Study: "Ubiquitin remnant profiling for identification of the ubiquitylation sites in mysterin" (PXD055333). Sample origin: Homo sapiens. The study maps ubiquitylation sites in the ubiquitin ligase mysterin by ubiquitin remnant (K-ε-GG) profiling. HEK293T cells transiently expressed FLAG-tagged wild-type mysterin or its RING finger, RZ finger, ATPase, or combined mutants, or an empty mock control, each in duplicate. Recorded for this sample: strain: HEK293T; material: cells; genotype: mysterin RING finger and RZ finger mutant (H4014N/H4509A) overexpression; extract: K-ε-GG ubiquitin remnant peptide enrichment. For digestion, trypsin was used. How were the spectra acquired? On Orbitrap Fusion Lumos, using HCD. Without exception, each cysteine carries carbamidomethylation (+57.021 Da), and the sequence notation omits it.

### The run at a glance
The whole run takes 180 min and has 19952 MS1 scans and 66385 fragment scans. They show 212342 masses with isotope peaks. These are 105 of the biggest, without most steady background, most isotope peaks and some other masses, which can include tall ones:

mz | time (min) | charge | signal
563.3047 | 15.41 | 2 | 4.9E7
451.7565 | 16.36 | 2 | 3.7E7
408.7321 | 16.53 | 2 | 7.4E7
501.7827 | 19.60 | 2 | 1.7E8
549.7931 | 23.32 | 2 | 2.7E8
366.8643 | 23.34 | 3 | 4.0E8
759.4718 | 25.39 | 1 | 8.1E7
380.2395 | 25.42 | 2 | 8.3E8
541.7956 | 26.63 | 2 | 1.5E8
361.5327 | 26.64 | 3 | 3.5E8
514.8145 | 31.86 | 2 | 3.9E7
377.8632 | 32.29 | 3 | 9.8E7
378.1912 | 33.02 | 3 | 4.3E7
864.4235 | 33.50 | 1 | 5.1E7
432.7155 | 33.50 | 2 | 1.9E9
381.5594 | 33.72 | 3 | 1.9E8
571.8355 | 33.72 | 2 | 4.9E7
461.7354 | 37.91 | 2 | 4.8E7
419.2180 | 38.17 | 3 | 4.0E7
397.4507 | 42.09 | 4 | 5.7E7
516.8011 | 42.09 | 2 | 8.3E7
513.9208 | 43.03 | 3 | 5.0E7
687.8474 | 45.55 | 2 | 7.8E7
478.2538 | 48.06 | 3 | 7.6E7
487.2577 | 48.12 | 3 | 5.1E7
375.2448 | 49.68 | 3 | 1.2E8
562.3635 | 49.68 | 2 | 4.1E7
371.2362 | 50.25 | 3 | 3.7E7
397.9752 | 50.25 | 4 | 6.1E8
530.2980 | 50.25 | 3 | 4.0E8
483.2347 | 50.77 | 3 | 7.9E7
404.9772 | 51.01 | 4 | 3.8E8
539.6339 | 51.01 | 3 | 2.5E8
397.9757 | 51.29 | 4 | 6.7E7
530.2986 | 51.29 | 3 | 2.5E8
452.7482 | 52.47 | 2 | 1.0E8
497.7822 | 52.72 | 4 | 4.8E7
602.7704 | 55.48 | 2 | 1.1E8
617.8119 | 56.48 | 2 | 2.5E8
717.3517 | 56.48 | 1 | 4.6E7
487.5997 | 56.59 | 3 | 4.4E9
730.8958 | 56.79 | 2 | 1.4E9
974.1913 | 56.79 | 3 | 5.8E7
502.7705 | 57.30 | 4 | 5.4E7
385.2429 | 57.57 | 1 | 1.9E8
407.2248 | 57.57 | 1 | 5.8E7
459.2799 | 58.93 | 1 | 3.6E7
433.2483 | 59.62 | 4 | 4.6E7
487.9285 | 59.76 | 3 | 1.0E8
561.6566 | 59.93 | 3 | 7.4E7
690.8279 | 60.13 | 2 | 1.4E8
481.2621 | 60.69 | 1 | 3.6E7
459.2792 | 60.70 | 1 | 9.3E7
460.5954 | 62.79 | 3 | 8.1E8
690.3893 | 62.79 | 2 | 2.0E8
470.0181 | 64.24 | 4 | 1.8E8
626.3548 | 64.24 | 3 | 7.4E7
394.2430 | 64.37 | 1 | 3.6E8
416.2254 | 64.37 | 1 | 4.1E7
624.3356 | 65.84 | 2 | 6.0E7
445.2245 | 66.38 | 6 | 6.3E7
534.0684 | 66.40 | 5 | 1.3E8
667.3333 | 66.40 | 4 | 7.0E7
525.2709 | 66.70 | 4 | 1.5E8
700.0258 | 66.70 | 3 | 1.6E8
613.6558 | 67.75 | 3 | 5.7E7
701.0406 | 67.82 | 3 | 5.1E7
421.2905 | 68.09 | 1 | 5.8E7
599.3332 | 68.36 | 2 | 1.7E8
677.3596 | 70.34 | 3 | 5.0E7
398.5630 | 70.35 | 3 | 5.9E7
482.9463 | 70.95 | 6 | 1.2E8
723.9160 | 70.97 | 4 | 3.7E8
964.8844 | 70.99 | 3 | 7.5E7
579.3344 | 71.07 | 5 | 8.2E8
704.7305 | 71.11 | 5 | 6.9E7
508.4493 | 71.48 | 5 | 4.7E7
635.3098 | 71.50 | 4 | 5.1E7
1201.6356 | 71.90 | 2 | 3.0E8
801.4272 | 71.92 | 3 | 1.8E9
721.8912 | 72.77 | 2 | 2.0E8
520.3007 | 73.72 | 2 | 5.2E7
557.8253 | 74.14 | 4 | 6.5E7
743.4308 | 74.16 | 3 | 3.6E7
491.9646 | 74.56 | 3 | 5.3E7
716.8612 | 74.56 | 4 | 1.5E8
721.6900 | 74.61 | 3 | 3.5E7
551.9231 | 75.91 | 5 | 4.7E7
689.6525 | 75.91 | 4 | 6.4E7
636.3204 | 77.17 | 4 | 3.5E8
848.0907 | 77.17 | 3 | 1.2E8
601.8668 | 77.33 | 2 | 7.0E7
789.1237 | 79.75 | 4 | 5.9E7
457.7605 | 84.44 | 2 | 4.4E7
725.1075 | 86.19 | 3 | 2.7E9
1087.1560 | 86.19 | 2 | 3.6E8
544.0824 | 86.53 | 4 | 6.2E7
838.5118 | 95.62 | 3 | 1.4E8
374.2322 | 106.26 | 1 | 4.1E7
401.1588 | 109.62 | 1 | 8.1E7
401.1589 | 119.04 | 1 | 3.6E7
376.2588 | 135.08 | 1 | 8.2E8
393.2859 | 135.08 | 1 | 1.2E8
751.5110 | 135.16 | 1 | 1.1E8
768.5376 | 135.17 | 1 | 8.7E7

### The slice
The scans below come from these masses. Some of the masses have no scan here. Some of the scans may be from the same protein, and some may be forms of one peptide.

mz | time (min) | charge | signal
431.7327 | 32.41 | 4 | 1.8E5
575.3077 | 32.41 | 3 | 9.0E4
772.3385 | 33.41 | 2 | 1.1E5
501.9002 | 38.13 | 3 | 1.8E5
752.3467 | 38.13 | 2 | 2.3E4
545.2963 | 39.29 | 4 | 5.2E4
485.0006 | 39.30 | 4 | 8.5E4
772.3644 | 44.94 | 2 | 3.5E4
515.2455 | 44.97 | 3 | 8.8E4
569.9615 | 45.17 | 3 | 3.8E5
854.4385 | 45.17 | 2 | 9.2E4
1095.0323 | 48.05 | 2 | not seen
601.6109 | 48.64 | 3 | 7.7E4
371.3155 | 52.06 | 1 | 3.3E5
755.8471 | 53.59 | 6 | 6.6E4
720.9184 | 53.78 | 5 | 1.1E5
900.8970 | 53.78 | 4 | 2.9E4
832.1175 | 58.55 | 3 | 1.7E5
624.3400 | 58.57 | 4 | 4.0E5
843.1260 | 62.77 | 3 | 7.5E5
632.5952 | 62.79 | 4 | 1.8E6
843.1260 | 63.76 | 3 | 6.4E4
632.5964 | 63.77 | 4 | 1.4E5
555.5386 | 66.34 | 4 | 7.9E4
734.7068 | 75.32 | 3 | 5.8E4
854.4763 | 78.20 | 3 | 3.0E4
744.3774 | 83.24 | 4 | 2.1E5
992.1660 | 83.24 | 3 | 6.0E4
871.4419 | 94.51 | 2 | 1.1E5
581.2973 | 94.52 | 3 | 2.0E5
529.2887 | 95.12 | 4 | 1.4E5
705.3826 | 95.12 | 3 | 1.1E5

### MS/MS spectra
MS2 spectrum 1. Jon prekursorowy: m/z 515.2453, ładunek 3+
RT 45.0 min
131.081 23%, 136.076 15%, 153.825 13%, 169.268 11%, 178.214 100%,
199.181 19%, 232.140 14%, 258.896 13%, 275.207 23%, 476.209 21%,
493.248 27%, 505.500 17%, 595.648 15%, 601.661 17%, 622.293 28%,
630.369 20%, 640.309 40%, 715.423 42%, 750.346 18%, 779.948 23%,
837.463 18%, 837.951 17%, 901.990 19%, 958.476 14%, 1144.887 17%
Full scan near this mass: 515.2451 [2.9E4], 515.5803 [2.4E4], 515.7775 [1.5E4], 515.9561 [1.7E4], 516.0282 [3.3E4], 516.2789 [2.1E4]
What each peak is:
ion	m/z
y5+	622.293
y6+	750.346
b3+	493.248
b4+	640.309
b3-NH3+	476.209
imm. Y	136.076
Peptide: SK(+114.04)YFPGQESQMK (confidence 90%)

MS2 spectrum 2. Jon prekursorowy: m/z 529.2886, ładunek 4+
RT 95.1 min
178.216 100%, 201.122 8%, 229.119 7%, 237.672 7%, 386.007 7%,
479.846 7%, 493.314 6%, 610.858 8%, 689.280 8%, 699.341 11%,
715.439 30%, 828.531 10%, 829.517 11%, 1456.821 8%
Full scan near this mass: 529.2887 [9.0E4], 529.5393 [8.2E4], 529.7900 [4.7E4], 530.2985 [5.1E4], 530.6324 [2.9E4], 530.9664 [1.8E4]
What each peak is:
ion	m/z
y7+	715.439
y8+	828.531
b2+	229.119
b5+	689.280
a2+	201.122
Peptide: IDYCHLIEK(+114.04)LGGLVIEK (confidence 90%)

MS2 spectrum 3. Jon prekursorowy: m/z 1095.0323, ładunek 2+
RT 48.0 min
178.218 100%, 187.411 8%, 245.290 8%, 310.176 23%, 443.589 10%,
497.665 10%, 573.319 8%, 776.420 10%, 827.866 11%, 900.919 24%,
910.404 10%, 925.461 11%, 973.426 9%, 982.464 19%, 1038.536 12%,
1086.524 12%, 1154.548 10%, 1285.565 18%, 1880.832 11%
What each peak is:
ion	m/z
y2+	310.176
y8+	925.461
y10+	1154.548
y11+	1285.565
b6+	776.420
y16-NH3++	973.426
parent-NH3++	1086.524
Peptide: LIYSGK(+114.04)QMNDEKTAADYK (confidence 90%)

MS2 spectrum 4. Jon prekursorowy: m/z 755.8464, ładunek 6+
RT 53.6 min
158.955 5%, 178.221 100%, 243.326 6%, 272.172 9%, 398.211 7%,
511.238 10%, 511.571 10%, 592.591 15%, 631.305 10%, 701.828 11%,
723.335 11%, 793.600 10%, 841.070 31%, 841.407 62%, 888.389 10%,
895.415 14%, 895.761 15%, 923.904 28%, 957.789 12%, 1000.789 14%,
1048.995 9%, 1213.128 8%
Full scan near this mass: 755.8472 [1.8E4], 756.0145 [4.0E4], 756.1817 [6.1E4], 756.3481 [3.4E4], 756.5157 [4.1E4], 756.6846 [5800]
What each peak is:
ion	m/z
y2+	272.172
y22+++	841.070
b12++	701.828
b13+++	511.238
b15++	888.389
b15+++	592.591
b16++	923.904
b13+++ iso1	511.571
y22+++ iso1	841.407
Peptide: HSLEGHLRDENNEEDAYPDNVHAAAEEK(+114.04)SAIQANDHHPR (confidence 60%); or another sequence or form (confidence 40%)

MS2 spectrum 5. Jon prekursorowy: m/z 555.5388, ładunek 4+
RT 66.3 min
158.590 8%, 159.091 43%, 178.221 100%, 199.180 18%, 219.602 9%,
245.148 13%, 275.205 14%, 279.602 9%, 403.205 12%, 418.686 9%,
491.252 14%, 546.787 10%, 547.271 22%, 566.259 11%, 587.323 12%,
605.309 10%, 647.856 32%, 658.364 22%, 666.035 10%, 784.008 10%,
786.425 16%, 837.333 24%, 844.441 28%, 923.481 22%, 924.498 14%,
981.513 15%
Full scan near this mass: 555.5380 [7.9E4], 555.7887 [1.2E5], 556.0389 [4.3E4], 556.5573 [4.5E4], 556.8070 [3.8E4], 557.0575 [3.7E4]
What each peak is:
ion	m/z
y3+	403.205
y5+	587.323
y6+	658.364
y7+	844.441
y8+	981.513
y8++	491.252
y11++	647.856
b4-NH3+	566.259
imm. W	159.091
Peptide: QPDK(+114.04)ENVSLLHWAAINNR (confidence 90%)

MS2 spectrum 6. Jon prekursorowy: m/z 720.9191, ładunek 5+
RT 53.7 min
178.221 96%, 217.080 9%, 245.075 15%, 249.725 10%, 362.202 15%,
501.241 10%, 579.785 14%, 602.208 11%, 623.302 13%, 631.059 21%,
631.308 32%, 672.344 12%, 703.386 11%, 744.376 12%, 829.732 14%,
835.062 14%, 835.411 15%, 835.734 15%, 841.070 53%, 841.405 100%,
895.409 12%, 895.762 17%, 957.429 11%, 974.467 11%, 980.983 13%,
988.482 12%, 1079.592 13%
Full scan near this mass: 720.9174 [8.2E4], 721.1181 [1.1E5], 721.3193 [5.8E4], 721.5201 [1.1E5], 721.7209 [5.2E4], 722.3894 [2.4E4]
What each peak is:
ion	m/z
y8+	974.467
y10++	579.785
y11++	623.302
y12++	744.376
y22+++	841.070
y23+++	895.409
y25+++	957.429
b2+	245.075
b5+	602.208
a2+	217.080
y22+++ iso1	841.405
Peptide: DENNEEDAYPDNVHAAAEEK(+114.04)SAIQANDHHPR (confidence 90%)

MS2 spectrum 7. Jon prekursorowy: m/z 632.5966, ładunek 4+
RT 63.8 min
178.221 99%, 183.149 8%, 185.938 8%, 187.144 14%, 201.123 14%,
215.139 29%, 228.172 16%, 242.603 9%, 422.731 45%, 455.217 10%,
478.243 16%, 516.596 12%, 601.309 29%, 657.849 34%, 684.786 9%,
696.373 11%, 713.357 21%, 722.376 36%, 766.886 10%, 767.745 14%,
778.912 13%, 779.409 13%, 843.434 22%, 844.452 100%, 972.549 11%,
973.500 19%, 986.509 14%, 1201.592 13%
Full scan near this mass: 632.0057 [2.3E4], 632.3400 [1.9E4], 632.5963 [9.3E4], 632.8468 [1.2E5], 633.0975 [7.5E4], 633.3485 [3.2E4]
What each peak is:
ion	m/z
y7+	844.452
y7++	422.731
y8+	973.500
y10+	1201.592
y10++	601.309
y11++	657.849
y12++	722.376
y13++	778.912
y14++	843.434
b2+	228.172
y8-H2O++	478.243
y12-H2O++	713.357
TL-CO internal	187.144
TL internal	215.139
DIEP internal	455.217
y13++ iso1	779.409
Peptide: VKTLTGK(+114.04)EIEIDIEPTDKVER (confidence 65%); or VK(+114.04)TLTGKEIEIDIEPTDKVER (confidence 25%)
The peaks do not settle the modification site.

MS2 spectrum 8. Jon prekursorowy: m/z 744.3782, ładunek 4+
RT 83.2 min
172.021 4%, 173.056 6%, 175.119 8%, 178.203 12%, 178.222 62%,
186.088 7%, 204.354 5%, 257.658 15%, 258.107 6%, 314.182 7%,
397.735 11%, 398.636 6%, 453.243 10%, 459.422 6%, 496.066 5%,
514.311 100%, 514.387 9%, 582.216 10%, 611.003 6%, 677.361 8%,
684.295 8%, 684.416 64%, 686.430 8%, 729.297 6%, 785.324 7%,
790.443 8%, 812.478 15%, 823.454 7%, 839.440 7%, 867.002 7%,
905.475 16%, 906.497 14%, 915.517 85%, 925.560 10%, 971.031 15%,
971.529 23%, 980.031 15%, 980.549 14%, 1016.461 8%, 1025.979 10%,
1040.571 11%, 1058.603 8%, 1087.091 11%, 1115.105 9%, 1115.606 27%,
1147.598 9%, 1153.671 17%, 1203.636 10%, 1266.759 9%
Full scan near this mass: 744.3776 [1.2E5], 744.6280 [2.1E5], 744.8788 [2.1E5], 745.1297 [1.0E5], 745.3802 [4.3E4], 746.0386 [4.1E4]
What each peak is:
ion	m/z
y1+	175.119
y3+	514.311
y3++	257.658
y5+	684.416
y6+	812.478
y7+	925.560
y9+	1153.671
y10+	1266.759
y15++	915.517
y16++	980.031
y20++	1115.105
b2+	173.056
y16-H2O++	971.031
y16-NH3++	971.529
b22-H2O++	1016.461
QG internal	186.088
GEA internal	258.107
PSLEHL internal	677.361
Peptide: GDSTGEAGAGGGVEPSLEHLLDIQGLPK(+114.04)R (confidence 90%)

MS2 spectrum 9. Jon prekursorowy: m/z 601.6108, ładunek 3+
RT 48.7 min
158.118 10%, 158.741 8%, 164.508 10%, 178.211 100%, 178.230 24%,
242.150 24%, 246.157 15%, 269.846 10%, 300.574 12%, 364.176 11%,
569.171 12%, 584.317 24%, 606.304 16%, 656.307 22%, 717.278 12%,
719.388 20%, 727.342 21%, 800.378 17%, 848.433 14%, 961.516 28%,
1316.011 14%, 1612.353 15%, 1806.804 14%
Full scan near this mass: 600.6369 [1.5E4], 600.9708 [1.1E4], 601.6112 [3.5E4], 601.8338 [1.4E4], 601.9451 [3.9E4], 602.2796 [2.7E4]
What each peak is:
ion	m/z
y5+	656.307
y6+	727.342
y6++	364.176
b5+	800.378
Peptide: HK(+114.04)QYEEFAMSYQK (confidence 90%)

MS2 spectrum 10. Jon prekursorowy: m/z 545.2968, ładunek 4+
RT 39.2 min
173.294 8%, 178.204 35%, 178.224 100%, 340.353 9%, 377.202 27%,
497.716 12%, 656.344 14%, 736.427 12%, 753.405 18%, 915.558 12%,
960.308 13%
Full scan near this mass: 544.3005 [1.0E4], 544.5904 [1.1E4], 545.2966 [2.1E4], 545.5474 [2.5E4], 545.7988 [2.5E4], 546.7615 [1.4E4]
What each peak is:
ion	m/z
y5+	656.344
y6+	753.405
y6++	377.202
Peptide: IKERVEEK(+114.04)EGIPPQQQR (confidence 30%); or IK(+114.04)ERVEEKEGIPPQQQR (confidence 30%); or another sequence or form (confidence 40%)
The peaks do not settle the modification site.

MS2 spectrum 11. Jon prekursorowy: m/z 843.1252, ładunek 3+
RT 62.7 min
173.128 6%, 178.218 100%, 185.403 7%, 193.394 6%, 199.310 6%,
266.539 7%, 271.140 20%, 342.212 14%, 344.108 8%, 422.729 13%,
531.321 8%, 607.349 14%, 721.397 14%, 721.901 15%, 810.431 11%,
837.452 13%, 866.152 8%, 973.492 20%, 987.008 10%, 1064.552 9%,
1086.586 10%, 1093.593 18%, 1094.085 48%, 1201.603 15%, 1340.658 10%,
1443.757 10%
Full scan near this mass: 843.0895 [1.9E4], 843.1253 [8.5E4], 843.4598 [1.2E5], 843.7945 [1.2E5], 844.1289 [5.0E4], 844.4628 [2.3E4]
What each peak is:
ion	m/z
y4+	531.321
y7++	422.729
y8+	973.492
y9+	1086.586
y10+	1201.603
y12+	1443.757
y19++	1093.593
b2+	342.212
b10++	607.349
b12++	721.397
parent-NH3+++	837.452
b12++ iso1	721.901
Peptide: VK(+114.04)TLTGKEIEIDIEPTDKVER (confidence 90%)

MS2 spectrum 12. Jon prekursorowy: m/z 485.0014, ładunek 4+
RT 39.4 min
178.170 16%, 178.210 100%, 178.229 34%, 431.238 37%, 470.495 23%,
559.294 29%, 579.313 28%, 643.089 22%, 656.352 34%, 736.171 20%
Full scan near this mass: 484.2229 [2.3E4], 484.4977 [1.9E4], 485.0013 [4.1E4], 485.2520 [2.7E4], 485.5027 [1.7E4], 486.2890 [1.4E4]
What each peak is:
ion	m/z
y3+	431.238
y4+	559.294
y5+	656.352
Peptide: ERVEEK(+114.04)EGIPPQQQR (confidence 60%); or another sequence or form (confidence 40%)

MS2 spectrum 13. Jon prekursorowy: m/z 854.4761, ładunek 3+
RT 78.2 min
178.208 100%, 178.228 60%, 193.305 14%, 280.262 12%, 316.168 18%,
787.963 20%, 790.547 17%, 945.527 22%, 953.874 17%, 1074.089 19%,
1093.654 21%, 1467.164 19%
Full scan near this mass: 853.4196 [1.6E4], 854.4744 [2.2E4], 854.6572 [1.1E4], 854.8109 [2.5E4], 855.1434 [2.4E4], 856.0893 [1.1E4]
What each peak is:
ion	m/z
y9+	1093.654
y14++	787.963
y17++	945.527
y20++	1074.089
b3+	316.168
Peptide: MALVSGISLDPEAAIGVTK(+114.04)RPPPK (confidence 55%); or another sequence or form (confidence 45%)

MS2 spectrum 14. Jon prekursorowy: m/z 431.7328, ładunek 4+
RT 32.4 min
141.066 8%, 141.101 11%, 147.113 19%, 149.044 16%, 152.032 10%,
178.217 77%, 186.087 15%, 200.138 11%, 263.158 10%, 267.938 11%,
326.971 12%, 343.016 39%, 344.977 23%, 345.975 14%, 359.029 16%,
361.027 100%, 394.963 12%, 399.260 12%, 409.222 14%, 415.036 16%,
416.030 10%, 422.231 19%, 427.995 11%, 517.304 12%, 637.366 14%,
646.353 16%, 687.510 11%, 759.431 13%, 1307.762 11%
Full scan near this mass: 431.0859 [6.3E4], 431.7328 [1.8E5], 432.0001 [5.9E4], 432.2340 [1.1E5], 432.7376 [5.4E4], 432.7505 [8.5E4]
What each peak is:
ion	m/z
y1+	147.113
y4+	517.304
y5+	646.353
y6+	759.431
b2+	186.087
Peptide: GQEHVK(+114.04)TALENQKK (confidence 90%)

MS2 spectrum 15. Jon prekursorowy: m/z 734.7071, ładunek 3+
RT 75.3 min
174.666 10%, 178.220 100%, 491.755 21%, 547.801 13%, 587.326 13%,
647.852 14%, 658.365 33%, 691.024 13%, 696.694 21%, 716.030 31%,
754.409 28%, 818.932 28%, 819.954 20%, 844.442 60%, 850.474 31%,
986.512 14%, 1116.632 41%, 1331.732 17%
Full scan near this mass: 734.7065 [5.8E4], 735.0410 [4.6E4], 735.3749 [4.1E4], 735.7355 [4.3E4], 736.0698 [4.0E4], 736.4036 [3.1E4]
Relative to scan 5, the neutral mass is about 17.03 Da lighter. Shared peaks include scan 5's y5+, y6+, y7+ and y11++.
What each peak is:
ion	m/z
y5+	587.326
y6+	658.365
y7+	844.442
y9++	547.801
y11++	647.852
y13++	754.409
y14++	818.932
Peptide: (-17.03)-QPDK(+114.04)ENVSLLHWAAINNR (confidence 90%)

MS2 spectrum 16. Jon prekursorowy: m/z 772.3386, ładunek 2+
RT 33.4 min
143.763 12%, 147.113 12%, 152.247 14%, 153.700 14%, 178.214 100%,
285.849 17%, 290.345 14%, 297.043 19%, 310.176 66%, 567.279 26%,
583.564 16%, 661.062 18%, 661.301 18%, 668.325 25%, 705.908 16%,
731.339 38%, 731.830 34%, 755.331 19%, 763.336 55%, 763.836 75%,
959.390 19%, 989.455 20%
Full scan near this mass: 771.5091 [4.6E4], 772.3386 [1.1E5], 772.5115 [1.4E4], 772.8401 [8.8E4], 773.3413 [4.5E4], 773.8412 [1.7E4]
What each peak is:
ion	m/z
y1+	147.113
y2+	310.176
y5+	567.279
y6+	668.325
b7-H2O+	959.390
parent-H2O++	763.336
parent-NH3++	763.836
Peptide: QM(+15.99)NDEK(+114.04)TAADYK (confidence 90%)

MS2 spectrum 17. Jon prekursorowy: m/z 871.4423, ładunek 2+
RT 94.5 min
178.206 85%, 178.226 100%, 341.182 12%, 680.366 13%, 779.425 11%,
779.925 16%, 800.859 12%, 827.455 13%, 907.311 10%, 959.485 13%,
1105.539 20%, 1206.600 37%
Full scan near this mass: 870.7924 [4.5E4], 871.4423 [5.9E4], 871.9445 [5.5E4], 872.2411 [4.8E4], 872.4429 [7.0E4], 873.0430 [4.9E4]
What each peak is:
ion	m/z
y6+	680.366
y7+	827.455
y9+	1105.539
y10+	1206.600
Peptide: GFAFITFMFPEHAVK (confidence 90%)

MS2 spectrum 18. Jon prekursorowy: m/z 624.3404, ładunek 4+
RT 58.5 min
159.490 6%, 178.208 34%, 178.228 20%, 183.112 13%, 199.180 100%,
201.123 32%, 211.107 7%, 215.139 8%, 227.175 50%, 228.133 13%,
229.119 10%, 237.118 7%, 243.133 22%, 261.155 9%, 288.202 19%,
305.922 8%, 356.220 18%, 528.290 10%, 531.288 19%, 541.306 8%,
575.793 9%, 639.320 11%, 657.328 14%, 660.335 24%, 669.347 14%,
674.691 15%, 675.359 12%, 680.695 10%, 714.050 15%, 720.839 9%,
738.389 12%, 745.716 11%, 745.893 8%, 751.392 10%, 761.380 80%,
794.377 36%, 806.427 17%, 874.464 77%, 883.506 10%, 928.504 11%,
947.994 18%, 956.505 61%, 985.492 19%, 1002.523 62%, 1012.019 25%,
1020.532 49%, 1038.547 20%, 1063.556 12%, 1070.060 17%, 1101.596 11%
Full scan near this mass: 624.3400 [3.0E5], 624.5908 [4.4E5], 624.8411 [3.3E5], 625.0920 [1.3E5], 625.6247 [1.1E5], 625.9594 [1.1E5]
What each peak is:
ion	m/z
y2+	288.202
y4+	531.288
y5+	660.335
y6+	761.380
y7+	874.464
y8+	1002.523
y9+	1101.596
y13++	806.427
y16++	956.505
y17++	1020.532
y17+++	680.695
y18++	1070.060
b2+	227.175
b3+	356.220
b8+	883.506
y8-NH3+	985.492
y16-NH3++	947.994
y17-NH3++	1012.019
b13-NH3++	738.389
a2+	199.180
EV-CO internal	201.123
EV-H2O internal	211.107
LT internal	215.139
VQ internal	228.133
EV internal	229.119
LE internal	243.133
Peptide: LLEVQGSRPGK(+114.04)NVQLTENEIR (confidence 99%)

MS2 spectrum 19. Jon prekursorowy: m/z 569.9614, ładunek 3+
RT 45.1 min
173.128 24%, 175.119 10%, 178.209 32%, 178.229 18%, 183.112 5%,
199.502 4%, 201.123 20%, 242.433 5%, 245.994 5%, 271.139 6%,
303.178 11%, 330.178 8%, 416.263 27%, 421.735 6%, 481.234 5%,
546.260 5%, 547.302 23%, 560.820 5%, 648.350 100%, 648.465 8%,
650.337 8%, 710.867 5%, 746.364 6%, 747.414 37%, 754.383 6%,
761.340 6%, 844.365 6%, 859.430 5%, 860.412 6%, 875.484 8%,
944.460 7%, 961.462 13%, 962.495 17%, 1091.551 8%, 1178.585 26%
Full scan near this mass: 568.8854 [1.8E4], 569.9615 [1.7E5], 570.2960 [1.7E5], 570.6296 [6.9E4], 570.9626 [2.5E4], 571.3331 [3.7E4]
What each peak is:
ion	m/z
y1+	175.119
y2+	303.178
y3+	416.263
y4+	547.302
y5+	648.350
y6+	747.414
y7+	875.484
y9+	1091.551
y10+	1178.585
y11++	710.867
y12++	754.383
b2+	201.123
b6+	746.364
b8+	961.462
b8++	481.234
b2-H2O+	183.112
a2+	173.128
SK(+114.04) internal	330.178
Peptide: VTSK(+114.04)SESQVTMLQR (confidence 99%)

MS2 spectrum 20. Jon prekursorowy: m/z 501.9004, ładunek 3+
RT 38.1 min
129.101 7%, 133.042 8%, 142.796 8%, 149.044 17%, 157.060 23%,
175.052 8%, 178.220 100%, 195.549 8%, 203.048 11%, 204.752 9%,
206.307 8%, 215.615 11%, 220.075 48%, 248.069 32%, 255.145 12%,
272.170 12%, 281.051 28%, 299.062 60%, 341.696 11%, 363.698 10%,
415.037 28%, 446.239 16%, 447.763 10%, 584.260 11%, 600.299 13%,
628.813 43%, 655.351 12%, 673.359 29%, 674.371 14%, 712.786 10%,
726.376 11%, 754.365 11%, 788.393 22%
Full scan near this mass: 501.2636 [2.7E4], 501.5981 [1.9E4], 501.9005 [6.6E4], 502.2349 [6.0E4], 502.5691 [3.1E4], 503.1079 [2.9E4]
What each peak is:
ion	m/z
y2+	272.170
y4+	446.239
y7+	673.359
y8+	788.393
y11++	628.813
b2+	248.069
y2-NH3+	255.145
y7-H2O+	655.351
a1+	133.042
a2+	220.075
PEK(+114.04)DGL internal	754.365
Peptide: CSPEK(+114.04)DGLGSSPR (confidence 90%)

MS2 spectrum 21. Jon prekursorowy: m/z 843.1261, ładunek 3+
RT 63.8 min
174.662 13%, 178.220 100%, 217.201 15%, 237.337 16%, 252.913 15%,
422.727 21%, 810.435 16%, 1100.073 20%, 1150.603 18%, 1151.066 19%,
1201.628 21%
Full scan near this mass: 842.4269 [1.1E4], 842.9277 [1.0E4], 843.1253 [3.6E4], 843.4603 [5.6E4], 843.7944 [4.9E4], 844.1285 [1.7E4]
What each peak is:
ion	m/z
y7++	422.727
y10+	1201.628
y18++	1100.073
y19++	1150.603
Peptide: VKTLTGK(+114.04)EIEIDIEPTDKVER (confidence 50%); or VKTLTGKEIEIDIEPTDK(+114.04)VER (confidence 10%); or another sequence or form (confidence 40%)
The peaks do not settle the modification site.

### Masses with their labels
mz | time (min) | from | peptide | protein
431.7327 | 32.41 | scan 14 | GQEHVK(+114.04)TALENQKK | STX4
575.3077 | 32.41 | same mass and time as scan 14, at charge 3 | GQEHVK(+114.04)TALENQKK | STX4
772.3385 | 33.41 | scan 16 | QM(+15.99)NDEK(+114.04)TAADYK | NEDD8
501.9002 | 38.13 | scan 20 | CSPEK(+114.04)DGLGSSPR | SLC7A2
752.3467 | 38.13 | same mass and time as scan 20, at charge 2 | CSPEK(+114.04)DGLGSSPR | SLC7A2
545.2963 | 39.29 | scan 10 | IKERVEEK(+114.04)EGIPPQQQR (only a guess) | NEDD8, if the peptide is right
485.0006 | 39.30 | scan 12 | ERVEEK(+114.04)EGIPPQQQR (uncertain) | NEDD8, if the peptide is right
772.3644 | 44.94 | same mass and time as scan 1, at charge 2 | SK(+114.04)YFPGQESQMK | TMUB2
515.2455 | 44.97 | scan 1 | SK(+114.04)YFPGQESQMK | TMUB2
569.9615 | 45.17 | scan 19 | VTSK(+114.04)SESQVTMLQR | SLC7A2
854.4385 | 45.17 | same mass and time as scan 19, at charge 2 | VTSK(+114.04)SESQVTMLQR | SLC7A2
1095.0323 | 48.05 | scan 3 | LIYSGK(+114.04)QMNDEKTAADYK | NEDD8
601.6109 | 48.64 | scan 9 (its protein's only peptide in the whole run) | HK(+114.04)QYEEFAMSYQK | UPF2 (rests on one peptide)
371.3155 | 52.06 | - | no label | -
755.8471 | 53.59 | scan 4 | HSLEGHLRDENNEEDAYPDNVHAAAEEK(+114.04)SAIQANDHHPR (uncertain) | SLC7A2, if the peptide is right
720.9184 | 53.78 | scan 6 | DENNEEDAYPDNVHAAAEEK(+114.04)SAIQANDHHPR | SLC7A2
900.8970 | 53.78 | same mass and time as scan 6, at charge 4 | DENNEEDAYPDNVHAAAEEK(+114.04)SAIQANDHHPR | SLC7A2
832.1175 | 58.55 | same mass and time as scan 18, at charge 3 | LLEVQGSRPGK(+114.04)NVQLTENEIR | PPP1CA
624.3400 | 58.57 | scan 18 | LLEVQGSRPGK(+114.04)NVQLTENEIR | PPP1CA
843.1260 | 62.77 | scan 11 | VK(+114.04)TLTGKEIEIDIEPTDKVER | NEDD8
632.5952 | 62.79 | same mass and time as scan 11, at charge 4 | VK(+114.04)TLTGKEIEIDIEPTDKVER | NEDD8
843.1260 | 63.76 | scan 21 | VKTLTGK(+114.04)EIEIDIEPTDKVER (only a guess) | NEDD8, if the peptide is right
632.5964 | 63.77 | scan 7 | VKTLTGK(+114.04)EIEIDIEPTDKVER (site uncertain) | NEDD8
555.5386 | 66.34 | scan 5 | QPDK(+114.04)ENVSLLHWAAINNR | ZDHHC13
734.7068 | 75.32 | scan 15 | (-17.03)-QPDK(+114.04)ENVSLLHWAAINNR | ZDHHC13
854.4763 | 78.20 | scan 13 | MALVSGISLDPEAAIGVTK(+114.04)RPPPK (uncertain) | STX16, if the peptide is right
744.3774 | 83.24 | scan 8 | GDSTGEAGAGGGVEPSLEHLLDIQGLPK(+114.04)R | TMUB2
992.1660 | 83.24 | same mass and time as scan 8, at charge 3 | GDSTGEAGAGGGVEPSLEHLLDIQGLPK(+114.04)R | TMUB2
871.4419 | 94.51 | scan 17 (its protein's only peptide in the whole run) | GFAFITFMFPEHAVK | RBM19 (rests on one peptide)
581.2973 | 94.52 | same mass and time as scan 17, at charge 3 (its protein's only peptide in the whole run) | GFAFITFMFPEHAVK | RBM19 (rests on one peptide)
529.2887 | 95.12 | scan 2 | IDYCHLIEK(+114.04)LGGLVIEK | TOPBP1
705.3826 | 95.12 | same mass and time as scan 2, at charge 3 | IDYCHLIEK(+114.04)LGGLVIEK | TOPBP1

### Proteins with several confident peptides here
- Scans 1 and 8: 2 peptides of Transmembrane and ubiquitin-like domain-containing protein 2 (TMUB2, Q71RG4). These scans cover residues 118-146 and 201-212 of its 321 residues.
- Scans 3, 7, 11 and 16: 3 peptides of Ubiquitin-like protein NEDD8 (NEDD8, Q15843). These scans cover residues 5-25 and 43-60 of its 81 residues. Scans 10, 12 and 21 may belong here too.
- Scans 6, 19 and 20: 3 peptides of Cationic amino acid transporter 2 (SLC7A2, P52569). These scans cover residues 445-471 and 613-643 of its 658 residues. Scan 4 may belong here too.